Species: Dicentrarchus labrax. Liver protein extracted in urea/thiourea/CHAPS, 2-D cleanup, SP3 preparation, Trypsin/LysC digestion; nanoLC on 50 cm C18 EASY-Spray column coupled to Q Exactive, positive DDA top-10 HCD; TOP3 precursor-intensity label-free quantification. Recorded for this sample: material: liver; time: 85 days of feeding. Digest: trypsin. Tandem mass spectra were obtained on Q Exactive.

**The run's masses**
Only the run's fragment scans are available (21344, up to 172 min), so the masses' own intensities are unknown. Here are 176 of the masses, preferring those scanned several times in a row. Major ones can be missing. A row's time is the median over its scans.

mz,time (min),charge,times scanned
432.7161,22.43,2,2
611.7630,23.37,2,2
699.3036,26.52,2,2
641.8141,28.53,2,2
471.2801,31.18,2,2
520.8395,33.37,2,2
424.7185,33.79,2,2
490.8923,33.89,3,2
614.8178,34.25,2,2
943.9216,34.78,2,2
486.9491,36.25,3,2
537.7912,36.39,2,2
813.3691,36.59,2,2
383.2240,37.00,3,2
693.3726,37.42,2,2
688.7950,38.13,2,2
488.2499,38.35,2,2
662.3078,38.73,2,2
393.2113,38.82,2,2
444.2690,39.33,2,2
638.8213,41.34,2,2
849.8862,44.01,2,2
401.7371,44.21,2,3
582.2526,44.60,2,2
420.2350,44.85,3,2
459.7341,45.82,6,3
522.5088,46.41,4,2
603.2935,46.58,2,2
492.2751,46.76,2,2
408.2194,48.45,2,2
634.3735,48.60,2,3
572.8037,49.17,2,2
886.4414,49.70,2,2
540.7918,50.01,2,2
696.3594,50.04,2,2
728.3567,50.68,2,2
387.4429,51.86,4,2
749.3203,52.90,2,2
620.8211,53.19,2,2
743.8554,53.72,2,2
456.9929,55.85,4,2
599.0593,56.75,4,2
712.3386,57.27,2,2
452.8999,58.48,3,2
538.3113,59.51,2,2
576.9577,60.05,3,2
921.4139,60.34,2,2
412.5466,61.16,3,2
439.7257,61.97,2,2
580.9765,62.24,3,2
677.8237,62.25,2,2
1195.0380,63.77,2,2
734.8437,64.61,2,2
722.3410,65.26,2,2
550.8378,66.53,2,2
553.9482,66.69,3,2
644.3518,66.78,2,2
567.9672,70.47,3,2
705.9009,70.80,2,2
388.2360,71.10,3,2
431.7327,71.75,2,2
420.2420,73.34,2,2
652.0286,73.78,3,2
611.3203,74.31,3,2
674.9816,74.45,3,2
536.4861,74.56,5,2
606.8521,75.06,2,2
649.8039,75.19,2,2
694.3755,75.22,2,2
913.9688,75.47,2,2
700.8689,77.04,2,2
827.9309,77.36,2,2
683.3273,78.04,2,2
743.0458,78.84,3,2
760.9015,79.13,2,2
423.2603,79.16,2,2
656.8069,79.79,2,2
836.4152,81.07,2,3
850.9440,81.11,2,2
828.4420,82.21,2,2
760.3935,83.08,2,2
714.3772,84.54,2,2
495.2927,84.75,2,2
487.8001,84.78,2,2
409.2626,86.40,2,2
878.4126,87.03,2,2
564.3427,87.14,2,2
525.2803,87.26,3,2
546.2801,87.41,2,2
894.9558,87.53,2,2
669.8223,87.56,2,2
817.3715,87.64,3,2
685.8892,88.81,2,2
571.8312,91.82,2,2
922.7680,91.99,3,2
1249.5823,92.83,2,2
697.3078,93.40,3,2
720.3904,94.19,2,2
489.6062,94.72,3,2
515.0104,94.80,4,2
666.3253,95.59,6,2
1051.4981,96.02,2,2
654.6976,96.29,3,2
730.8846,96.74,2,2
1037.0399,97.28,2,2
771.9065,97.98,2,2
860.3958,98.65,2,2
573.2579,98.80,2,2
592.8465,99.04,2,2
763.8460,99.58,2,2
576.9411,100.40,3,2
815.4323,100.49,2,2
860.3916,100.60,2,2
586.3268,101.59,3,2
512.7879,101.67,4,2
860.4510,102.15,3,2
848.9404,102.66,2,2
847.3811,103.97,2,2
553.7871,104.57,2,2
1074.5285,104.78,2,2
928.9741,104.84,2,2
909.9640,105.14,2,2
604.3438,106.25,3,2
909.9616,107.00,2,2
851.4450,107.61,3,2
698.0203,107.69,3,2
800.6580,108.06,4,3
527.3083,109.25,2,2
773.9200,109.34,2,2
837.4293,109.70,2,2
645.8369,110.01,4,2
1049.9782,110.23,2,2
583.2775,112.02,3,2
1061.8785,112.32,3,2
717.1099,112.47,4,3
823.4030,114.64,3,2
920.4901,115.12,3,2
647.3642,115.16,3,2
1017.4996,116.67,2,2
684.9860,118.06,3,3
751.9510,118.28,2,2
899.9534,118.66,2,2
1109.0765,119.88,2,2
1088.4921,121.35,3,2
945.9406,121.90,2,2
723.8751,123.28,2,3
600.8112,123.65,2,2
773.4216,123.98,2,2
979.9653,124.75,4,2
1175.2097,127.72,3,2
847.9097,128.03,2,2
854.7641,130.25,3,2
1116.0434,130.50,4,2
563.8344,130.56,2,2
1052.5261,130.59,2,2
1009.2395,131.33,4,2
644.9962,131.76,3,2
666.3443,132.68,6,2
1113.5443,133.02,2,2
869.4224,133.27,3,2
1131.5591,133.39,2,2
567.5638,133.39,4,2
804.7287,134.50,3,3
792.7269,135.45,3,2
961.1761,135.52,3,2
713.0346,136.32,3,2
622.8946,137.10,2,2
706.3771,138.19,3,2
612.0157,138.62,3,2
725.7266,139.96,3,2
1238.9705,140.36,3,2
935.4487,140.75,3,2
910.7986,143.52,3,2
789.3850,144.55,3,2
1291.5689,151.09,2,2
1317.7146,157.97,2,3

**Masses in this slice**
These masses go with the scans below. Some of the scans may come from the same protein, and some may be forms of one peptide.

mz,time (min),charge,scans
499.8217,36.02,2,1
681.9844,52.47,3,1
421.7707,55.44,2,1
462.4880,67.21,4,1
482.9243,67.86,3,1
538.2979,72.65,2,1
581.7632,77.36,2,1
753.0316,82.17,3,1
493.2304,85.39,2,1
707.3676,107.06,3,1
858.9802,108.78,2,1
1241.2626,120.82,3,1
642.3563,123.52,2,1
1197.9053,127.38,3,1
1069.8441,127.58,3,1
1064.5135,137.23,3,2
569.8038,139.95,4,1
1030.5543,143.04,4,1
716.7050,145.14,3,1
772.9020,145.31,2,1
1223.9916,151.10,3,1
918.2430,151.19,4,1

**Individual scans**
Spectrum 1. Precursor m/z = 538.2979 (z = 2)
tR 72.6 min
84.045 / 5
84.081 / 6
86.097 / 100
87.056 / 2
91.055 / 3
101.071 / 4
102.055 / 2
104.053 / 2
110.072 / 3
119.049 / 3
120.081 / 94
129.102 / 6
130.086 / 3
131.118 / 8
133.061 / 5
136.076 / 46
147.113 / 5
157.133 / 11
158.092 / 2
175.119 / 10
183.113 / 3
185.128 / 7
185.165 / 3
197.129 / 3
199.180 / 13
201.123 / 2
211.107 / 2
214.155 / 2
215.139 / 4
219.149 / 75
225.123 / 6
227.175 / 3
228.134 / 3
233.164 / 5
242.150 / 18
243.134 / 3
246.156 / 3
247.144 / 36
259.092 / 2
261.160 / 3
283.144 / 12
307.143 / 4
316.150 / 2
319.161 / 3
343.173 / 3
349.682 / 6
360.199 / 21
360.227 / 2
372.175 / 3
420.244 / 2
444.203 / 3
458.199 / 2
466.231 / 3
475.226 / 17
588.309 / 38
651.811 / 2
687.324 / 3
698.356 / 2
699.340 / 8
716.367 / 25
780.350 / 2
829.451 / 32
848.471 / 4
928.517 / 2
Peak labels: 175.12 y1 +R, 246.16 y2 +A, 360.20 y3 +N, 475.23 y4 +D, 588.31 y5 +I, 716.37 y6 +Q, 829.45 y7 +L, 928.52 y8 +V, 247.14 b2 +FV, 360.23 b3 +L, 158.09 y1-NH3, 343.17 y3-NH3, 458.20 y4-NH3, 698.36 y6-H2O, 699.34 y6-NH3, 349.68 y6-H2O²⁺, 219.15 a2, 214.16 internal LQ-CO, 242.15 internal LQ, 84.05 immonium Q-NH3, 86.10 immonium L/I, 87.06 immonium N, 101.07 immonium Q, 120.08 immonium F
Candidate sequences: {"FVLQIDNAR": 0.99}

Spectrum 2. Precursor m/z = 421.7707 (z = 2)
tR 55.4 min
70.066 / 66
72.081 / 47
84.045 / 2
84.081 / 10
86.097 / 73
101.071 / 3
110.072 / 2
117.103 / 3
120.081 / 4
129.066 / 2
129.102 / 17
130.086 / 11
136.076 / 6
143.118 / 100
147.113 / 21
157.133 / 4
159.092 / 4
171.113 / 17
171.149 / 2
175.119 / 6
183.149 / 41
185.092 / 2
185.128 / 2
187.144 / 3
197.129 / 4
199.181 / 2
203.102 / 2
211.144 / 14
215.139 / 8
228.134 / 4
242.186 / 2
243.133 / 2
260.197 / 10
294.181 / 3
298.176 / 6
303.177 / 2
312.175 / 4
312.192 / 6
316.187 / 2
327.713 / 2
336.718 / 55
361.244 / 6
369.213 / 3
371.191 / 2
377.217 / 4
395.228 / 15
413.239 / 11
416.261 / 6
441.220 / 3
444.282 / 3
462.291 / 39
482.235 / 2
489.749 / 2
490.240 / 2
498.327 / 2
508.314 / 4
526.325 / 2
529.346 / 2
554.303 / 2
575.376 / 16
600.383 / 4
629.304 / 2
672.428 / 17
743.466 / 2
Peak labels: 147.11 y1 +K, 260.20 y2 +I, 361.24 y3 +T, 462.29 y4 +T, 575.38 y5 +I, 672.43 y6 +P, 336.72 y6²⁺, 171.11 b2 +GL, 129.10 y1-H2O, 130.09 y1-NH3, 242.19 y2-H2O, 444.28 y4-H2O, 327.71 y6-H2O²⁺, 143.12 a2, 183.15 internal LP-CO, 185.09 internal TT-H2O, 187.14 internal IT-CO, 197.13 internal IT-H2O, 203.10 internal TT, 211.14 internal LP, 215.14 internal IT, 294.18 internal PIT-H2O, 298.18 internal ITT-H2O, 312.19 internal PIT, 316.19 internal ITT, 413.24 internal PITT, 526.33 internal PITTI, 70.07 immonium P, 84.08 immonium K-NH3, 86.10 immonium L/I
Candidate sequences: {"GLPITTIK": 0.99}

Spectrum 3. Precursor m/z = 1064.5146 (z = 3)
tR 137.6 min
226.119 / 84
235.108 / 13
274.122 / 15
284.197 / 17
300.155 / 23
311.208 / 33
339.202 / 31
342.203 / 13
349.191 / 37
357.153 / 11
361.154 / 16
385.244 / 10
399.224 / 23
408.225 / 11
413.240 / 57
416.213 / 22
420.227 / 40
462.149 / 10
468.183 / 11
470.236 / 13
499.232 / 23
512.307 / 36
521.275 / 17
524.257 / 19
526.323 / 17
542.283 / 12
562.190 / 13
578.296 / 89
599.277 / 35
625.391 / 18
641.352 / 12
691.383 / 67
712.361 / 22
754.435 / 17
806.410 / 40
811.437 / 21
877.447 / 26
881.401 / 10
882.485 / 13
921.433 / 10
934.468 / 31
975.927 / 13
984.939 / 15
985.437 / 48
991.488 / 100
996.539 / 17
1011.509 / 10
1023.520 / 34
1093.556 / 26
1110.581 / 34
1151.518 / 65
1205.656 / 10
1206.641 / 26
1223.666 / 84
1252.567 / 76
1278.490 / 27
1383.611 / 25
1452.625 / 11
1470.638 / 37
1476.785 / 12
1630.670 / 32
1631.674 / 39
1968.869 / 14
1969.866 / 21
Peak labels: 349.19 y3 +MAK, 420.23 y4 +A, 521.28 y5 +T, 578.30 y6 +G, 691.38 y7 +I, 806.41 y8 +D, 877.45 y9 +A, 934.47 y10 +G, 991.49 y11 +G, 1151.52 y12 +C[Carbamidomethyl], 1252.57 y13 +T, 1383.61 y14 +M, 1470.64 y15 +S, 1630.67 y16 +C[Carbamidomethyl], 1968.87 y20, 984.94 y20²⁺, 284.20 b3 +IVA, 413.24 b4 +E, 512.31 b5 +V, 625.39 b6 +L, 754.44 b7 +E, 882.49 b8 +Q, 996.54 b9 +N, 1110.58 b10 +N, 1223.67 b11 +L, 1452.63 y15-H2O, 975.93 y20-H2O²⁺, 1093.56 b10-NH3, 1205.66 b11-H2O, 1206.64 b11-NH3, 385.24 a4, 226.12 internal PGA, 274.12 internal IC[Carbamidomethyl], 300.16 internal VAE, 339.20 internal LPGA, 342.20 internal EVL, 357.15 internal QNN, 361.15 internal IC[Carbamidomethyl]S, 399.22 internal VAEV, 470.24 internal QNNL, 499.23 internal PGAIC[Carbamidomethyl], 1631.67 y16 13C, 1969.87 y20 13C
Candidate sequences: {"IVAEVLEQNNLPGAIC[Carbamidomethyl]SMTC[Carbamidomethyl]GGADIGTAMAK": 0.99}

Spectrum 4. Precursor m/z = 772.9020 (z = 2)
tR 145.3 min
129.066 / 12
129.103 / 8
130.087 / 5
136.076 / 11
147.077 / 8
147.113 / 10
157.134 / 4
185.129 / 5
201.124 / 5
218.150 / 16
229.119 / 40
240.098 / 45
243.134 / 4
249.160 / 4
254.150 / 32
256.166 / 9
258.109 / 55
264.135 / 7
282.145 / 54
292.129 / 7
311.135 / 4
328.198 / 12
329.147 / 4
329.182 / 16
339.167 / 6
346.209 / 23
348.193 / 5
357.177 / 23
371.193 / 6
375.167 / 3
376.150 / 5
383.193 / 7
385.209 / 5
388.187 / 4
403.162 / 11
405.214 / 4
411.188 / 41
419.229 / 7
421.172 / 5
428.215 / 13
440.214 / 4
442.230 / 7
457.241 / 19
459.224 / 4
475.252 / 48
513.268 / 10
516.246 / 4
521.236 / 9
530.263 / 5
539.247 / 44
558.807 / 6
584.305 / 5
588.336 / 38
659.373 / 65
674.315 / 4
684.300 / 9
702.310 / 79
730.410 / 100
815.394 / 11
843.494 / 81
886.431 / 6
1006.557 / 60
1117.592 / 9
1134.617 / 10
Peak labels: 147.11 y1 +K, 218.15 y2 +A, 346.21 y3 +Q, 475.25 y4 +E, 588.34 y5 +I, 659.37 y6 +A, 730.41 y7 +A, 843.49 y8 +L, 1006.56 y9 +Y, 1134.62 y10 +Q, 282.15 b3 +[Gln->pyro-Glu]-QAV, 411.19 b4 +E, 539.25 b5 +Q, 702.31 b6 +Y, 815.39 b7 +L, 886.43 b8 +A, 129.10 y1-H2O, 130.09 y1-NH3, 201.12 y2-NH3, 328.20 y3-H2O, 329.18 y3-NH3, 457.24 y4-H2O, 1117.59 y10-NH3, 558.81 y10-H2O²⁺, 264.14 b3-H2O, 521.24 b5-H2O, 684.30 b6-H2O, 254.15 a3, 383.19 a4, 674.32 a6, 157.13 internal LA-CO, 185.13 internal LA, 229.12 internal VE, 240.10 internal EQ-H2O, 243.13 internal IE, 256.17 internal LAA, 258.11 internal EQ, 292.13 internal QY, 311.14 internal EQA-H2O, 329.15 internal EQA, 339.17 internal VEQ-H2O, 348.19 internal YLA, 357.18 internal VEQ, 371.19 internal IEQ, 385.21 internal AAIE, 403.16 internal EQY-H2O, 405.21 internal QYL, 419.23 internal YLAA, 421.17 internal EQY, 428.22 internal AVEQ, 442.23 internal AIEQ, 136.08 immonium Y
Candidate sequences: {"[Gln->pyro-Glu]-QAVEQYLAAIEQAK": 0.99}

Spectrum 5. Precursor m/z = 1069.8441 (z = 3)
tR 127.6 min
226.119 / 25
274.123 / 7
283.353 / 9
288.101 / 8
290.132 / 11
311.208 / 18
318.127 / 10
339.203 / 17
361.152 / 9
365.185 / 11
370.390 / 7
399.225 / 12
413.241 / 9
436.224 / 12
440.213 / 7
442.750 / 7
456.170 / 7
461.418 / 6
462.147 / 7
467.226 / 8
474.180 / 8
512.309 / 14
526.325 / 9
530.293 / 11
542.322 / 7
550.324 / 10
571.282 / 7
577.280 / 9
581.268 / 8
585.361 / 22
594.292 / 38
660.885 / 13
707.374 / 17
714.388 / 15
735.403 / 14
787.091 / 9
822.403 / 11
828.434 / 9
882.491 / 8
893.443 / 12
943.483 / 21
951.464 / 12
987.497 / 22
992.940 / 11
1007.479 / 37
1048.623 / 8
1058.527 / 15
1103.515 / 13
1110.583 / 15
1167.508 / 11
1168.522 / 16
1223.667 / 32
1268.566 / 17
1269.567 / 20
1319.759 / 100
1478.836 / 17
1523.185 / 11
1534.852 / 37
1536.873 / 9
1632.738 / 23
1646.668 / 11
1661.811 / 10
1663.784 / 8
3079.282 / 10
Compared with scan 3, this peptide measures about 15.99 Da heavier. Recurring here: scan 3's b4, b5, b8, b10 and b11. Moved by the same mass: scan 3's y3 to 365.19, y4 to 436.22, y6 to 594.29, y7 to 707.37, y8 to 822.40.
Peak labels: 365.19 y3 +M[Oxidation]AK, 436.22 y4 +A, 594.29 y6 +GT, 707.37 y7 +I, 822.40 y8 +D, 893.44 y9 +A, 1007.48 y11 +GG, 1167.51 y12 +C[Carbamidomethyl], 1268.57 y13 +T, 1646.67 y16 +C[Carbamidomethyl]SM, 992.94 y20²⁺, 413.24 b4, 512.31 b5 +V, 882.49 b8 +LEQ, 1110.58 b10 +NN, 1223.67 b11 +L, 530.29 y6-CH4SO, 467.23 y10-NH3²⁺, 943.48 y11-CH4SO, 1103.52 y12-CH4SO, 226.12 internal PGA, 339.20 internal LPGA, 361.15 internal IC[Carbamidomethyl]S, 399.23 internal VAEV, 1269.57 y13 13C
Candidate sequences: {"IVAEVLEQNNLPGAIC[Carbamidomethyl]SMTC[Carbamidomethyl]GGADIGTAM[Oxidation]AK": 0.99}

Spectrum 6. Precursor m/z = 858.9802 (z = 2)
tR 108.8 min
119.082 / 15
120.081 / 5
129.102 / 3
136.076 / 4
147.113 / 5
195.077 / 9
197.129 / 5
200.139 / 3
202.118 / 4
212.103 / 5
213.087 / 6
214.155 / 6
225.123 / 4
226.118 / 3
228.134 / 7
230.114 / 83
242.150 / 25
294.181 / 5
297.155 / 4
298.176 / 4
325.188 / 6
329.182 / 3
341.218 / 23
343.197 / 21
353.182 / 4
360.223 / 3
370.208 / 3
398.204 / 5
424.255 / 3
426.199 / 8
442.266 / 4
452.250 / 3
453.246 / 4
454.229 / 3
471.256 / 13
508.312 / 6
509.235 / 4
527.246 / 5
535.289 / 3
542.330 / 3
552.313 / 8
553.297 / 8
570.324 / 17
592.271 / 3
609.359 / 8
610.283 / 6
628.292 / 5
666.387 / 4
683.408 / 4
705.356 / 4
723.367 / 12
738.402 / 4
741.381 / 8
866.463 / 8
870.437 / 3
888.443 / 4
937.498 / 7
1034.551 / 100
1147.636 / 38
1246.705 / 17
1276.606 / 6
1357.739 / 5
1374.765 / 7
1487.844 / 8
Peak labels: 147.11 y1 +K, 294.18 y2 +F, 508.31 y4 +TL, 609.36 y5 +T, 738.40 y6 +E, 866.46 y8 +GA, 937.50 y9 +A, 1034.55 y10 +P, 1147.64 y11 +L, 1246.71 y12 +V, 1374.77 y13 +Q, 1487.84 y14 +I, 230.11 b2 +TQ, 343.20 b3 +I, 471.26 b4 +Q, 570.32 b5 +V, 683.41 b6 +L, 129.10 y1-H2O, 1357.74 y13-NH3, 212.10 b2-H2O, 213.09 b2-NH3, 325.19 b3-H2O, 453.25 b4-H2O, 454.23 b4-NH3, 552.31 b5-H2O, 553.30 b5-NH3, 666.39 b6-NH3, 202.12 a2, 542.33 a5, 200.14 internal QV-CO, 214.16 internal QI-CO, 226.12 internal PAG, 228.13 internal QV, 242.15 internal QI, 297.16 internal PAGA, 341.22 internal IQV, 370.21 internal QIQ, 426.20 internal PAGAE, 527.25 internal PAGAET, 120.08 immonium F
Candidate sequences: {"TQIQVLPAGAETTLFK": 0.99}

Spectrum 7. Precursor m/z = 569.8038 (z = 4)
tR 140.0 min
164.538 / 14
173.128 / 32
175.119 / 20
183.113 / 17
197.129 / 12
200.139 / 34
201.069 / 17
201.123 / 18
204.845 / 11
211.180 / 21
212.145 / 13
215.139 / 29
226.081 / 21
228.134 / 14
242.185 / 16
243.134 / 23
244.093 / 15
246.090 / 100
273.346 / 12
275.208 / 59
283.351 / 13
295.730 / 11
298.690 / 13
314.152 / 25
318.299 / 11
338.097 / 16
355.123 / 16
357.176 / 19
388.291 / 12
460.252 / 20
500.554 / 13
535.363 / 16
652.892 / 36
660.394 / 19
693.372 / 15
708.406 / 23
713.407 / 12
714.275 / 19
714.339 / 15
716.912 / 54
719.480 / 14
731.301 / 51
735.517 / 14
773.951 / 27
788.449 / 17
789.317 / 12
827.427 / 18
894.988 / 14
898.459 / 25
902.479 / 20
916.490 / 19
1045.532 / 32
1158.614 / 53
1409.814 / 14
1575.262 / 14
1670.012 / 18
Peak labels: 275.21 y2 +KK, 388.29 y3 +L, 535.36 y4 +F, 719.48 y6 +LA, 716.91 y12²⁺, 894.99 y15²⁺ +NEI, 246.09 b2 +MN, 731.30 b6, 714.28 b6-NH3, 357.18 internal NIE
Candidate sequences: {"MNIENEIEAVREELAFLKK": 0.90}

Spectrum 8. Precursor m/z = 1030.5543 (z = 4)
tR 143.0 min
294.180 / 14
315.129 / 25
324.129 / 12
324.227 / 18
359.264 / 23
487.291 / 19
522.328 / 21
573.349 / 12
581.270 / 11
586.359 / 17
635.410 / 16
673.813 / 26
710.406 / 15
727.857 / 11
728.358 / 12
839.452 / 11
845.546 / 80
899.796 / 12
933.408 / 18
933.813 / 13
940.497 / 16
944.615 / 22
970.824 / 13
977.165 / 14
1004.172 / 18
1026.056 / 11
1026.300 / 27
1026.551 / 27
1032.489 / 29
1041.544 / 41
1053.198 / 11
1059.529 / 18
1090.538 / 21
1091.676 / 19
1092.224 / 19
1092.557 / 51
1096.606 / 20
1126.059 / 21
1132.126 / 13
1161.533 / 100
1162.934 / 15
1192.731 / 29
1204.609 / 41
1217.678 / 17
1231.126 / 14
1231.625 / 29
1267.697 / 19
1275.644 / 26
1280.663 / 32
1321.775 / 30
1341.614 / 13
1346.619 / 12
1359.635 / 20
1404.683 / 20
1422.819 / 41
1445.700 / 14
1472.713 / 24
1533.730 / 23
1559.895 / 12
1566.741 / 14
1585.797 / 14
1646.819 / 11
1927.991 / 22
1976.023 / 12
Peak labels: 359.26 y3 +VLK, 522.33 y4 +Y, 635.41 y5 +L, 845.55 y7 +PI, 944.62 y8 +V, 1091.68 y9 +F, 1192.73 y10 +T, 1321.78 y11 +E, 1422.82 y12 +T, 1096.61 y19²⁺, 1132.13 y20²⁺ +A, 1267.70 y23²⁺ +TGL, 1032.49 b9, 1161.53 b10 +E, 581.27 b10²⁺, 1359.64 b12 +PT, 1472.71 b13 +I, 1585.80 b14 +I, 1927.99 b18, 1090.54 b20²⁺ +HD, 1126.06 b21²⁺ +A, 1231.13 b23²⁺ +PI, 1280.66 b24²⁺ +V, 899.80 b25³⁺ +H, 1092.22 b30³⁺, 1341.61 b12-H2O, 727.86 b13-H2O²⁺, 1026.06 p-H2O⁴⁺, 1026.30 p-NH3⁴⁺, 324.13 internal AHD, 324.23 internal PIL, 487.29 internal PILY, 586.36 internal PILYV, 728.36 b13-H2O²⁺ 13C, 1026.55 p-NH3⁴⁺ 13C, 1092.56 b30³⁺ 13C, 1231.63 b23²⁺ 13C
Candidate sequences: {"VMDRPGNYVEPTIITGLAHDAPIVHTETFVPILYVLK": 0.99}

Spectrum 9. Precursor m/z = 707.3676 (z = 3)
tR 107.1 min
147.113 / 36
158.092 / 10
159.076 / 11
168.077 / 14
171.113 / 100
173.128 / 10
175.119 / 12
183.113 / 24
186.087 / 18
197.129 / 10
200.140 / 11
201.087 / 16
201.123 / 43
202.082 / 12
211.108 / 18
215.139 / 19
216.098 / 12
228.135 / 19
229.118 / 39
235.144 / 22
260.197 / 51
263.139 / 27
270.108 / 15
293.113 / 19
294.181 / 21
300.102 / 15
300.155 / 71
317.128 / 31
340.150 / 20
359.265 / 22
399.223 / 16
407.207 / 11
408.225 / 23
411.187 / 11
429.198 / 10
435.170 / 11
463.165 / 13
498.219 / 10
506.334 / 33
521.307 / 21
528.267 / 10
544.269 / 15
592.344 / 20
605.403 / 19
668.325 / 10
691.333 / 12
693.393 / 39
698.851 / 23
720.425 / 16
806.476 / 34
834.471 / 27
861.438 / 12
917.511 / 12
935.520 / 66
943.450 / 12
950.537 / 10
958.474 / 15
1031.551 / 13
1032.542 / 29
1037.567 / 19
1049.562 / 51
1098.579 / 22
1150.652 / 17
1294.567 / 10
Peak labels: 147.11 y1 +K, 260.20 y2 +L, 359.27 y3 +V, 506.33 y4 +F, 605.40 y5 +V, 720.43 y6 +D, 834.47 y7 +N, 935.52 y8 +T, 1049.56 y9 +N, 861.44 y16²⁺, 171.11 b2 +AV, 300.16 b3 +E, 399.22 b4 +V, 528.27 b5 +E, 917.51 y8-H2O, 1031.55 y9-H2O, 1032.54 y9-NH3, 668.33 b7-H2O, 159.08 internal AS, 200.14 internal NL-CO, 201.09 internal EA, 201.12 internal VE-CO, 202.08 internal SN, 211.11 internal VE-H2O, 216.10 internal NT, 228.14 internal NL, 229.12 internal VE, 429.20 internal EVEA
Candidate sequences: {"AVEVEASASNLNTNDVFVLK": 0.99}

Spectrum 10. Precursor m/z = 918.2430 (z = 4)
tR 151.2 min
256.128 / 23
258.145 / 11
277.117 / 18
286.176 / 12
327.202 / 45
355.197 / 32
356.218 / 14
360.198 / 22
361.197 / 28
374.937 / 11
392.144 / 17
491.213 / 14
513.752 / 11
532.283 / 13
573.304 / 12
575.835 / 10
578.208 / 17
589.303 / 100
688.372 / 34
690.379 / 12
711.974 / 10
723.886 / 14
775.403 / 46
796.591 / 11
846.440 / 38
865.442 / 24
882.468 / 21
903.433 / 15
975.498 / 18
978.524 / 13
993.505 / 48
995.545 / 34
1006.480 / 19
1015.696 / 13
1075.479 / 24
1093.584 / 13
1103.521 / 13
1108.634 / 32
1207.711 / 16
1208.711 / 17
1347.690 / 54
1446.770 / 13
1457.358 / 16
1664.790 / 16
Peak labels: 360.20 y3 +GQR, 532.28 y5 +TA, 589.30 y6 +G, 688.37 y7 +V, 775.40 y8 +S, 846.44 y9 +A, 993.51 y10 +F, 1347.69 y14, 1446.77 y15 +V, 723.89 y15²⁺, 356.22 b3 +LLE, 882.47 b9, 995.55 b10 +I, 1108.63 b11 +I, 1207.71 b12 +V, 975.50 y10-H2O, 573.30 y12-H2O²⁺, 865.44 b9-NH3, 978.52 b10-NH3, 256.13 internal PSA, 258.15 internal SAV, 277.12 internal FE, 327.20 internal NLV, 355.20 internal VPSA, 392.14 internal FED, 491.21 internal VFED, 1208.71 b12 13C
Candidate sequences: {"LLELGGNNAIIVFEDADLNLVVPSAVFASVGTAGQR": 0.90}

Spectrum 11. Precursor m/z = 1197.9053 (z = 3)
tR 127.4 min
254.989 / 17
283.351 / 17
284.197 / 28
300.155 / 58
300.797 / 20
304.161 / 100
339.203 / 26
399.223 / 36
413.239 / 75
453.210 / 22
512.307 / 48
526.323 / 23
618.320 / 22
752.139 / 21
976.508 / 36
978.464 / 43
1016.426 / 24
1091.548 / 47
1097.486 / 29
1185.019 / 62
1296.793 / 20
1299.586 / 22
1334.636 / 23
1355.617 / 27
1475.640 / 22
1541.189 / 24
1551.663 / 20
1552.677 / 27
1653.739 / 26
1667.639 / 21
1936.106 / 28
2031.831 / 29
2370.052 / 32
Against scan 3, this peptide measures about 400.17 Da heavier. Shared peaks include scan 3's b3, b4 and b5. Moved by the same mass, divided by the ion's charge: scan 3's y6 to 978.46 (y9 here), y7 to 1091.55 (y10 here), y10 to 1334.64 (y13 here), y20²⁺ to 1185.02 (y23²⁺ here).
Peak labels: 304.16 y2 +ER, 618.32 y5 +AKD, 978.46 y9, 1091.55 y10 +I, 1334.64 y13 +GAD, 1185.02 y23²⁺, 284.20 b3 +IVA, 413.24 b4 +E, 512.31 b5 +V, 1475.64 y28-NH3²⁺, 300.16 internal VAE, 339.20 internal LPGA, 399.22 internal VAEV
Candidate sequences: {"IVAEVLEQNNLPGAIC[Carbamidomethyl]SMTC[Carbamidomethyl]GGADIGTAMAKDER": 0.90}

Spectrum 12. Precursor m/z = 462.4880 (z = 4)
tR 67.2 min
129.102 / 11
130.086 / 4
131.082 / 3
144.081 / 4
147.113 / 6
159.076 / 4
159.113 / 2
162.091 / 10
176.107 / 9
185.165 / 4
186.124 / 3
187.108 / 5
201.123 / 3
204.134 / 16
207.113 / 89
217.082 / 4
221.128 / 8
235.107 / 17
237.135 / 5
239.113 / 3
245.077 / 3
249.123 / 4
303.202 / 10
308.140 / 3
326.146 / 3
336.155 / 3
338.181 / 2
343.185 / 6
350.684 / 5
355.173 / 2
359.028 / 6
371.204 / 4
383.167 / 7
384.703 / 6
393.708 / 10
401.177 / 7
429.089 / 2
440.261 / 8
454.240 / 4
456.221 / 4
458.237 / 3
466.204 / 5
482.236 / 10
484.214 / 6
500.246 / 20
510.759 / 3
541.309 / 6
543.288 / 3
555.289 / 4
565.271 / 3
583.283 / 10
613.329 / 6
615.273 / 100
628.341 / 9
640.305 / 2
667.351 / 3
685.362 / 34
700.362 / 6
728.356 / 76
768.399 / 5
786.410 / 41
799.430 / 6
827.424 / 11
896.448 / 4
Peak labels: 147.11 y1 +K, 204.13 y2 +G, 303.20 y3 +V, 440.26 y4 +H, 541.31 y5 +T, 628.34 y6 +S, 685.36 y7 +G, 343.19 y7²⁺, 786.41 y8 +T, 393.71 y8²⁺, 510.76 y10²⁺ +SF, 245.08 b2 +DE, 401.18 b3 +R, 500.25 b4 +V, 615.27 b5 +D, 308.14 b5²⁺, 728.36 b6 +L, 827.42 b7 +V, 129.10 y1-H2O, 130.09 y1-NH3, 186.12 y2-H2O, 187.11 y2-NH3, 667.35 y7-H2O, 768.40 y8-H2O, 384.70 y8-H2O²⁺, 383.17 b3-H2O, 482.24 b4-H2O, 896.45 b8-H2O, 217.08 a2, 700.36 a6, 799.43 a7, 131.08 internal TG-CO, 159.08 internal TG, 207.11 internal SF-CO, 221.13 internal FT-CO, 235.11 internal SF, 237.14 internal HV, 239.11 internal TH, 249.12 internal FT, 326.15 internal STH, 336.16 internal SFT, 338.18 internal THV, 371.20 internal RVD
Candidate sequences: {"DERVDLVSFTGSTHVGK": 0.99}

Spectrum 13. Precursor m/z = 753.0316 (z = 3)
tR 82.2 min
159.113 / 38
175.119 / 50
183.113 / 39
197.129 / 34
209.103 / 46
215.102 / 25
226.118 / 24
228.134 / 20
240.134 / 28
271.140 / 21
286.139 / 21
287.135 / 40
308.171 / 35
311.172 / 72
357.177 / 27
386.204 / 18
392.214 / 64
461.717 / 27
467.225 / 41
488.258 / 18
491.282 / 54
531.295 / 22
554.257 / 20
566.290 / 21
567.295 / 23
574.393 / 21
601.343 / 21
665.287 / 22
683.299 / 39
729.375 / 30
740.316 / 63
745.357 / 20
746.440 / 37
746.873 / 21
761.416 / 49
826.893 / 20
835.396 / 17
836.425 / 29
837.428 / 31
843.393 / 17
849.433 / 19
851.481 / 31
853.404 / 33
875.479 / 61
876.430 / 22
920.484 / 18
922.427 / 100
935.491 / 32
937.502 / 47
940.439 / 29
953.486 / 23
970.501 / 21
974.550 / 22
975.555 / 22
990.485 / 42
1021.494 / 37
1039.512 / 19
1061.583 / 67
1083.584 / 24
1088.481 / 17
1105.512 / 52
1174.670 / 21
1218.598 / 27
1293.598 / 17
Peak labels: no ion series assigned
Candidate sequences: no peptide assigned

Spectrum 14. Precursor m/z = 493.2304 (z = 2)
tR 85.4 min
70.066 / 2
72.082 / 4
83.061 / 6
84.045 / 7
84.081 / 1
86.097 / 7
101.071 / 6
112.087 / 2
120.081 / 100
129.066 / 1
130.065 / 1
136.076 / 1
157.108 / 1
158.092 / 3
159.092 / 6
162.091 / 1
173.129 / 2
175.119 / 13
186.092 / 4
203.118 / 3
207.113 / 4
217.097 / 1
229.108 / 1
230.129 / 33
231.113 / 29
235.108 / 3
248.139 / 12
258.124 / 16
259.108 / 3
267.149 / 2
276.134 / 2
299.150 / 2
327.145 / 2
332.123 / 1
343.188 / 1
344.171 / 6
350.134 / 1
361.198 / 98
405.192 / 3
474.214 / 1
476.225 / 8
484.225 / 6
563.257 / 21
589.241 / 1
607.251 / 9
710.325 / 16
Peak labels: 175.12 y1 +R, 361.20 y2 +W, 476.23 y3 +D, 563.26 y4 +S, 710.33 y5 +F, 276.13 b2 +QF, 157.11 y1-H2O, 158.09 y1-NH3, 343.19 y2-H2O, 344.17 y2-NH3, 258.12 b2-H2O, 259.11 b2-NH3, 405.19 b3-H2O, 607.25 b5-H2O, 101.07 a1, 248.14 a2, 484.23 p-H2O²⁺, 207.11 internal FS-CO, 217.10 internal FS-H2O, 235.11 internal FS, 332.12 internal FSD-H2O, 350.13 internal FSD, 84.05 immonium Q-NH3, 112.09 immonium R-NH3, 120.08 immonium F, 159.09 immonium W
Candidate sequences: {"QFFSDWR": 0.99}

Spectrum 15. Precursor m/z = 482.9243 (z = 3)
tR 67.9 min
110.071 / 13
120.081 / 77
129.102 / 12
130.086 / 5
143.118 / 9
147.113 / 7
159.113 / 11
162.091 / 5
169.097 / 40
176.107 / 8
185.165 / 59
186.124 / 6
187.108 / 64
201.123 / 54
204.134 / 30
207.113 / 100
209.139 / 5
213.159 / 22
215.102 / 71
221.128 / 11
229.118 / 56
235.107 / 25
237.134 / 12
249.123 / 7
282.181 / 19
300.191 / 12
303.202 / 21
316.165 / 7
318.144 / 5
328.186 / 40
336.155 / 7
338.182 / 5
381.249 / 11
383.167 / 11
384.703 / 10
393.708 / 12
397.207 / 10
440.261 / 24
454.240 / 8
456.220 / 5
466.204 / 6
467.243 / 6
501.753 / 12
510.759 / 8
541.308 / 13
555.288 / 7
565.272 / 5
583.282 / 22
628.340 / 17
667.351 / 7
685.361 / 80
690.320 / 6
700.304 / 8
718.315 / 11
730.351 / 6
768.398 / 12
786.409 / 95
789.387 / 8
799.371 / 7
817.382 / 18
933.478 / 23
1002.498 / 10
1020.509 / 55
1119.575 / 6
Relative to scan 12, this peptide measures about 400.17 Da lighter. Recurring here: that scan's y3, y4, y5, y6, y7, y8, y8²⁺ and y10²⁺. Moved by the same mass: scan 12's b5 to 215.10 (b2 here), b6 to 328.19 (b3 here).
Peak labels: 147.11 y1 +K, 204.13 y2 +G, 303.20 y3 +V, 440.26 y4 +H, 541.31 y5 +T, 628.34 y6 +S, 685.36 y7 +G, 786.41 y8 +T, 393.71 y8²⁺, 933.48 y9 +F, 467.24 y9²⁺, 1020.51 y10 +S, 510.76 y10²⁺, 1119.58 y11 +V, 215.10 b2 +VD, 328.19 b3 +L, 129.10 y1-H2O, 130.09 y1-NH3, 186.12 y2-H2O, 667.35 y7-H2O, 768.40 y8-H2O, 384.70 y8-H2O²⁺, 1002.50 y10-H2O, 501.75 y10-H2O²⁺, 187.11 a2, 300.19 a3, 185.17 internal LV-CO, 201.12 internal DL-CO, 207.11 internal SF-CO, 209.14 internal HV-CO, 213.16 internal LV, 221.13 internal FT-CO, 229.12 internal DL, 235.11 internal SF, 237.13 internal HV, 249.12 internal FT, 318.14 internal SFT-H2O, 336.16 internal SFT, 338.18 internal THV, 383.17 internal GSTH, 110.07 immonium H, 120.08 immonium F
Candidate sequences: {"VDLVSFTGSTHVGK": 0.99}

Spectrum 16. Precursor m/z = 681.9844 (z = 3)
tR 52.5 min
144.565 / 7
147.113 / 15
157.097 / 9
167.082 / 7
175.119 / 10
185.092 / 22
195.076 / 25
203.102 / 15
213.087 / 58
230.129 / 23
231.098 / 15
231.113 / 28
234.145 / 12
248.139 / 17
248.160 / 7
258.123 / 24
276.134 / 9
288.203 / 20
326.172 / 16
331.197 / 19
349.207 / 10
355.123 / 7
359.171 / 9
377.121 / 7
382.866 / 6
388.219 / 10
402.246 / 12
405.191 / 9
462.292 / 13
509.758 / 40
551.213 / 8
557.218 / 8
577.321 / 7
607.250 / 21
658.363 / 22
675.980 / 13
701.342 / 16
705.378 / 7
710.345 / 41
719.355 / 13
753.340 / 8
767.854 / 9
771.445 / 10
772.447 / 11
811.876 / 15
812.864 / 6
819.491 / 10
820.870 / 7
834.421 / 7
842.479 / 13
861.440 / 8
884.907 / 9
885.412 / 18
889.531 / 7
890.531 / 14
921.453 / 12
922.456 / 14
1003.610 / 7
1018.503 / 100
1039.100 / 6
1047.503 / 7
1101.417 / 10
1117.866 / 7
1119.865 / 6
Peak labels: 147.11 y1 +K, 234.15 y2 +S, 331.20 y3 +P, 388.22 y4 +G, 719.36 y7 +ETT, 710.35 y12²⁺, 767.85 y13²⁺ +D, 884.91 y15²⁺ +FS, 276.13 b2 +QF, 157.10 y3-H2O²⁺, 701.34 y7-H2O, 258.12 b2-H2O, 405.19 b3-H2O, 607.25 b5-H2O, 248.14 a2, 675.98 p-H2O³⁺, 885.41 y15²⁺ 13C
Candidate sequences: {"QFFSDWRDKDETTGPSK": 0.99}

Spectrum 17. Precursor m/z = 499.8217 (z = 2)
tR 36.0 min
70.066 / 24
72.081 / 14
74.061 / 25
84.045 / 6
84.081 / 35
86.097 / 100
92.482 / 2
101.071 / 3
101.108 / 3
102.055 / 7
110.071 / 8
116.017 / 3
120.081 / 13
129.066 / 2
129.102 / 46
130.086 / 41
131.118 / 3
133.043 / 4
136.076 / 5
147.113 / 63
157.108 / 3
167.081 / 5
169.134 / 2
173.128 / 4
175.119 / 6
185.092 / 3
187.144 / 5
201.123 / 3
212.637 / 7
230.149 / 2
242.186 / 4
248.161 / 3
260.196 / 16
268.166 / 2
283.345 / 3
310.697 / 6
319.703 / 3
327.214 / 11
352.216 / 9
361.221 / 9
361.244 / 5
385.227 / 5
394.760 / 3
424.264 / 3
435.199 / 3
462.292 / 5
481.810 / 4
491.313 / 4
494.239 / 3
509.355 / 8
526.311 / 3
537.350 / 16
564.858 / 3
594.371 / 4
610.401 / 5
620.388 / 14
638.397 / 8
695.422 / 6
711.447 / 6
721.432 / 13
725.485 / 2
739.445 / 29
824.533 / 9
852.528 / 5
Compared with scan 2, this peptide measures about 156.10 Da heavier. Shared peaks include that scan's y1, y2, y3 and y4. Moved by the same mass: that scan's b2 to 327.21 (b3 here).
Peak labels: 147.11 y1 +K, 260.20 y2 +I, 361.24 y3 +T, 462.29 y4 +T, 327.21 b3 +RGL, 424.26 b4 +P, 212.64 b4²⁺, 537.35 b5 +I, 638.40 b6 +T, 319.70 b6²⁺, 739.45 b7 +T, 852.53 b8 +I, 129.10 y1-H2O, 130.09 y1-NH3, 242.19 y2-H2O, 620.39 b6-H2O, 310.70 b6-H2O²⁺, 721.43 b7-H2O, 361.22 b7-H2O²⁺, 509.36 a5, 610.40 a6, 711.45 a7, 824.53 a8, 491.31 p-NH3²⁺, 268.17 internal GLP, 70.07 immonium P, 74.06 immonium T, 84.08 immonium K-NH3, 86.10 immonium L/I, 101.11 immonium K
Candidate sequences: {"RGLPITTIK": 0.99}

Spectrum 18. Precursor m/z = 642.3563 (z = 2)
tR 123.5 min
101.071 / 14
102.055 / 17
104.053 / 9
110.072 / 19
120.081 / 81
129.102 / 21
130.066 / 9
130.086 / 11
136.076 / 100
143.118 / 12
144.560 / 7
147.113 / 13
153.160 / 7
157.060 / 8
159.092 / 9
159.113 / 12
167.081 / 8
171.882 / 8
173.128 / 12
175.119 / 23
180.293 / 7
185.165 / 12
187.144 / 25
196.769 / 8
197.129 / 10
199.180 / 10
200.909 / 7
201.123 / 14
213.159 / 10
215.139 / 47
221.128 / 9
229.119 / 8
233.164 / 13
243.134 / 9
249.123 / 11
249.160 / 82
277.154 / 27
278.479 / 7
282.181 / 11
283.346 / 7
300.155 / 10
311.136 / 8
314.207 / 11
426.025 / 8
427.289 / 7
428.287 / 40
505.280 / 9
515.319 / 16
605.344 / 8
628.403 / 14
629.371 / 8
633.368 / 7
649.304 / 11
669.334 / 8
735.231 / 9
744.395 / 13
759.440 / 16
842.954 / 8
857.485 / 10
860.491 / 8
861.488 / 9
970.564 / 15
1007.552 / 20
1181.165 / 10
Peak labels: 147.11 y1 +K, 428.29 y4 +PLA, 515.32 y5 +S, 628.40 y6 +L, 759.44 y7 +M, 860.49 y8 +T, 1007.55 y9 +F, 277.15 b2 +YI, 129.10 y1-H2O, 130.09 y1-NH3, 201.12 y2-NH3, 314.21 y3-NH3, 249.16 a2, 221.13 internal FT-CO, 249.12 internal FT, 282.18 internal PLA, 104.05 immonium M, 120.08 immonium F, 136.08 immonium Y
Candidate sequences: {"YIFTMLSPLAK": 0.99}

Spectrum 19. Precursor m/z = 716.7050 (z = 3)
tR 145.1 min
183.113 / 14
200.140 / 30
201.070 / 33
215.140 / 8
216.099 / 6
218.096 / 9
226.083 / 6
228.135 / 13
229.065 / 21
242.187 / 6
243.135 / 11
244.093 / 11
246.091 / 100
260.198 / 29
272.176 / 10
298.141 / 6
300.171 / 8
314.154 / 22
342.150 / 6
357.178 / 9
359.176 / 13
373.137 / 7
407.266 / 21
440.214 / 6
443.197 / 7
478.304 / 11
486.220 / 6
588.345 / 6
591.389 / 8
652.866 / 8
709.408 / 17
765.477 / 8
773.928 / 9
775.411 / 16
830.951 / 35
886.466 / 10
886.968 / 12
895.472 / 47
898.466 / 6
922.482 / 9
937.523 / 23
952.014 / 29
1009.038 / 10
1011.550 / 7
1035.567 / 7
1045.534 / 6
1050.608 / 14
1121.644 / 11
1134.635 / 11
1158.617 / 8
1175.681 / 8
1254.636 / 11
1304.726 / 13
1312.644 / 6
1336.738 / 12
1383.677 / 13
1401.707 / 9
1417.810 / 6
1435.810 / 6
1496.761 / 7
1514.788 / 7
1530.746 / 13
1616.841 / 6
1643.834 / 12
Compared with scan 7, the neutral mass is about 128.09 Da lighter. The peaks in common include that scan's b2. Shifted by that mass, divided by the ion's charge: scan 7's y3 to 260.20 (y2 here), y4 to 407.27 (y3 here), y6 to 591.39 (y5 here), y12²⁺ to 652.87 (y11²⁺ here), y15²⁺ to 830.95 (y14²⁺ here).
Peak labels: 260.20 y2 +LK, 407.27 y3 +F, 478.30 y4 +A, 591.39 y5 +L, 1175.68 y10, 588.35 y10²⁺, 1304.73 y11 +E, 652.87 y11²⁺, 1417.81 y12 +I, 709.41 y12²⁺, 773.93 y13²⁺ +E, 830.95 y14²⁺ +N, 895.47 y15²⁺ +E, 952.01 y16²⁺ +I, 1009.04 y17²⁺ +N, 246.09 b2 +MN, 359.18 b3 +I, 242.19 y2-H2O, 886.47 y15-H2O²⁺, 229.07 b2-NH3, 342.15 b3-NH3, 218.10 a2, 200.14 internal NI-CO, 215.14 internal IE-CO, 216.10 internal EN-CO, 226.08 internal EN-H2O, 228.14 internal NI, 243.14 internal IE, 244.09 internal EN, 357.18 internal NIE, 373.14 internal ENE, 486.22 internal IENE, 886.97 y15-H2O²⁺ 13C
Candidate sequences: {"MNIENEIEAVREELAFLK": 0.99}

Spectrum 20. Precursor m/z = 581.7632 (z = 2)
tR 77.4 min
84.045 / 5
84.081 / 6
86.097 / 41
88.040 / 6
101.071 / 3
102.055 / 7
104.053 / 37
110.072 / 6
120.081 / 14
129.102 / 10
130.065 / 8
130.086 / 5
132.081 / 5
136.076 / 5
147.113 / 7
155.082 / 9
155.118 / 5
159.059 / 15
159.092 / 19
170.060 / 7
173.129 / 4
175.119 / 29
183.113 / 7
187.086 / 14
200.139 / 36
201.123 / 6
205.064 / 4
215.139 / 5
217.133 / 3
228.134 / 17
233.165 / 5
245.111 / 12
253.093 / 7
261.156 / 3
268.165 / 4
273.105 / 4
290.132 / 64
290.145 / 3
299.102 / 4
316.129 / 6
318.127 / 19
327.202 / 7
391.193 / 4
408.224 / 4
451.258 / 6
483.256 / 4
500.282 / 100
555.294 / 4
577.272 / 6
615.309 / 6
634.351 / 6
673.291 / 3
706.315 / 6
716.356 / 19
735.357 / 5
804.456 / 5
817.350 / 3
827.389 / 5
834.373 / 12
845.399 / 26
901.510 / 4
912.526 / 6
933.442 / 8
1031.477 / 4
Peak labels: 175.12 y1 +R, 290.15 y2 +D, 500.28 y4 +PL, 615.31 y5 +D, 716.36 y6 +T, 845.40 y7 +E, 1031.48 y8 +W, 318.13 b2 +MW, 483.26 y4-NH3, 827.39 y7-H2O, 290.13 a2, 316.13 internal WE, 84.05 immonium E-H2O, 86.10 immonium L/I, 88.04 immonium D, 102.06 immonium E, 104.05 immonium M, 159.09 immonium W
Candidate sequences: {"MWETDPLDR": 0.99}

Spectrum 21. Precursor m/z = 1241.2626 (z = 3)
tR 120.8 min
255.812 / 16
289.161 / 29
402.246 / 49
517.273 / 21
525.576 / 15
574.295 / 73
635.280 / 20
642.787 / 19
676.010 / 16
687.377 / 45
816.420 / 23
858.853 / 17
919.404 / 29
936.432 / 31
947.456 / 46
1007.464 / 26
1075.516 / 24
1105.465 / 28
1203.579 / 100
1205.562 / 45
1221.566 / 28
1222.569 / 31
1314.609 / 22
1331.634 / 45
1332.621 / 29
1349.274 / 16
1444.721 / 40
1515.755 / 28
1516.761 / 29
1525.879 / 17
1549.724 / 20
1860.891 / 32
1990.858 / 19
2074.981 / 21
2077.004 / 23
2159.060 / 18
Peak labels: 289.16 y2 +NR, 402.25 y3 +L, 517.27 y4 +D, 574.30 y5 +G, 687.38 y6 +I, 816.42 y7 +E, 947.46 y8 +M, 1075.52 y9 +Q, 1203.58 y11 +GA, 1331.63 y12 +Q, 1444.72 y13 +L, 1515.76 y14 +A, 2074.98 y19, 936.43 b7, 1007.46 b8 +A, 1221.57 b10 +DV, 1314.61 y12-NH3, 919.40 b7-NH3, 1105.47 b9-NH3, 1222.57 b10 13C, 1516.76 y14 13C
Candidate sequences: {"QWHENQIADVQAQVSQNTEALQGAQMEIGDLNR": 0.99}

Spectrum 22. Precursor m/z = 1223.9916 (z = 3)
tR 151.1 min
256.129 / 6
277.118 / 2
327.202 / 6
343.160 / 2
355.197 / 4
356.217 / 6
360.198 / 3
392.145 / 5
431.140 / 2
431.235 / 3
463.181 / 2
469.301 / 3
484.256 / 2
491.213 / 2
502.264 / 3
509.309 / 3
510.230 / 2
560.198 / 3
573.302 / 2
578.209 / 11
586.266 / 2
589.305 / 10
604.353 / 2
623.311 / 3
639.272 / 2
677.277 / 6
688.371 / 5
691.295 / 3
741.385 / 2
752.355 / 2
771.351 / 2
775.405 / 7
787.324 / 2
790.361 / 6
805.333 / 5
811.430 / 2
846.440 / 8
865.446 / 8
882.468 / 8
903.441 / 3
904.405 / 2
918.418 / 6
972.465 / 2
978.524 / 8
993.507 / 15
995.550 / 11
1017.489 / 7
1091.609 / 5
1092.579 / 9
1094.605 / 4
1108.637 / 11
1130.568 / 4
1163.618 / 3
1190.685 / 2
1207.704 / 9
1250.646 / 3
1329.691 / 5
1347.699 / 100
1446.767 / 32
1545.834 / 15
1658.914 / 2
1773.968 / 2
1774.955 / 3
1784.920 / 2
Same neutral mass as scan 10, in a different charge state and at about the same time. Recurring here: that scan's y3, y6, y7, y8, y9, y10, y14 and y15.
Peak labels: 360.20 y3 +GQR, 431.24 y4 +A, 589.31 y6 +GT, 688.37 y7 +V, 775.41 y8 +S, 846.44 y9 +A, 993.51 y10 +F, 1092.58 y11 +V, 1163.62 y12 +A, 1250.65 y13 +S, 1347.70 y14 +P, 1446.77 y15 +V, 1545.83 y16 +V, 1658.91 y17 +L, 356.22 b3 +LLE, 469.30 b4 +L, 811.43 b8, 882.47 b9 +A, 995.55 b10 +I, 1108.64 b11 +I, 1207.70 b12 +V, 573.30 y12-H2O²⁺, 1329.69 y14-H2O, 865.45 b9-NH3, 978.52 b10-NH3, 1091.61 b11-NH3, 1190.69 b12-NH3, 256.13 internal PSA, 277.12 internal FE, 327.20 internal NLV, 343.16 internal DLN, 355.20 internal VPSA, 392.15 internal FED, 431.14 internal EDAD, 463.18 internal FEDA, 491.21 internal VFED, 502.26 internal PSAVF
Candidate sequences: {"LLELGGNNAIIVFEDADLNLVVPSAVFASVGTAGQR": 0.99}

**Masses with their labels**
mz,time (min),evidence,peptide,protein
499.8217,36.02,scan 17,RGLPITTIK,Macrophage-capping protein (A0A8C4ELK4)
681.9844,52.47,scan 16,QFFSDWRDKDETTGPSK,Macrophage-capping protein (A0A8C4ELK4)
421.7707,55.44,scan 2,GLPITTIK,Macrophage-capping protein (A0A8C4ELK4)
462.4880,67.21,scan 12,DERVDLVSFTGSTHVGK,aldh7a1
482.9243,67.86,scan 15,VDLVSFTGSTHVGK,aldh7a1
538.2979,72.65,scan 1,FVLQIDNAR,Keratin 18b (A0A8C4E1D4) (or a close relative)
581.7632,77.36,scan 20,MWETDPLDR,Macrophage-capping protein (A0A8C4ELK4)
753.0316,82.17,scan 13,unassigned,-
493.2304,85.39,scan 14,QFFSDWR,Macrophage-capping protein (A0A8C4ELK4)
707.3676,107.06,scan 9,AVEVEASASNLNTNDVFVLK,Macrophage-capping protein (A0A8C4ELK4)
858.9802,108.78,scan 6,TQIQVLPAGAETTLFK,Macrophage-capping protein (A0A8C4ELK4)
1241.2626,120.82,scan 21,QWHENQIADVQAQVSQNTEALQGAQMEIGDLNR,Keratin 18b (A0A8C4E1D4) (or a close relative)
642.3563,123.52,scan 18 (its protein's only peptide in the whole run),YIFTMLSPLAK,top2b (rests on one peptide)
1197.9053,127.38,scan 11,IVAEVLEQNNLPGAIC[Carbamidomethyl]SMTC[Carbamidomethyl]GGADIGTAMAKDER,aldh7a1
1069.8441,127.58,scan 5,IVAEVLEQNNLPGAIC[Carbamidomethyl]SMTC[Carbamidomethyl]GGADIGTAM[Oxidation]AK,aldh7a1
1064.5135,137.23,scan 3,IVAEVLEQNNLPGAIC[Carbamidomethyl]SMTC[Carbamidomethyl]GGADIGTAMAK,aldh7a1
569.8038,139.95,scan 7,MNIENEIEAVREELAFLKK,Keratin 18b (A0A8C4E1D4) (or a close relative)
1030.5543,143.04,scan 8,VMDRPGNYVEPTIITGLAHDAPIVHTETFVPILYVLK,aldh7a1
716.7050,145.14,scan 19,MNIENEIEAVREELAFLK,Keratin 18b (A0A8C4E1D4) (or a close relative)
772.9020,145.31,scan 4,[Gln->pyro-Glu]-QAVEQYLAAIEQAK,aldh7a1
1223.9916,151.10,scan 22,LLELGGNNAIIVFEDADLNLVVPSAVFASVGTAGQR,aldh7a1
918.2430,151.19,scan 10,LLELGGNNAIIVFEDADLNLVVPSAVFASVGTAGQR,aldh7a1

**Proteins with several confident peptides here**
- Scans 1, 7, 19 and 21: 4 peptides of Keratin 18b (LOC127372203, A0A8C4E1D4). These scans cover residues 163-171, 210-228 and 282-314 of its 415 residues.
- Scans 2, 6, 9, 14, 16, 17 and 20: 7 peptides of Macrophage-capping protein (A0A8C4ELK4). These scans cover residues 324-356, 529-548, 687-695 and 714-722 of its 727 residues.
- Scans 3, 4, 5, 8, 10, 11, 12, 15 and 22: 7 peptides of Alpha-aminoadipic semialdehyde dehydrogenase (aldh7a1, A0A8P4GDB5). These scans cover residues 236-283, 297-332, 379-392 and 404-440 of its 542 residues.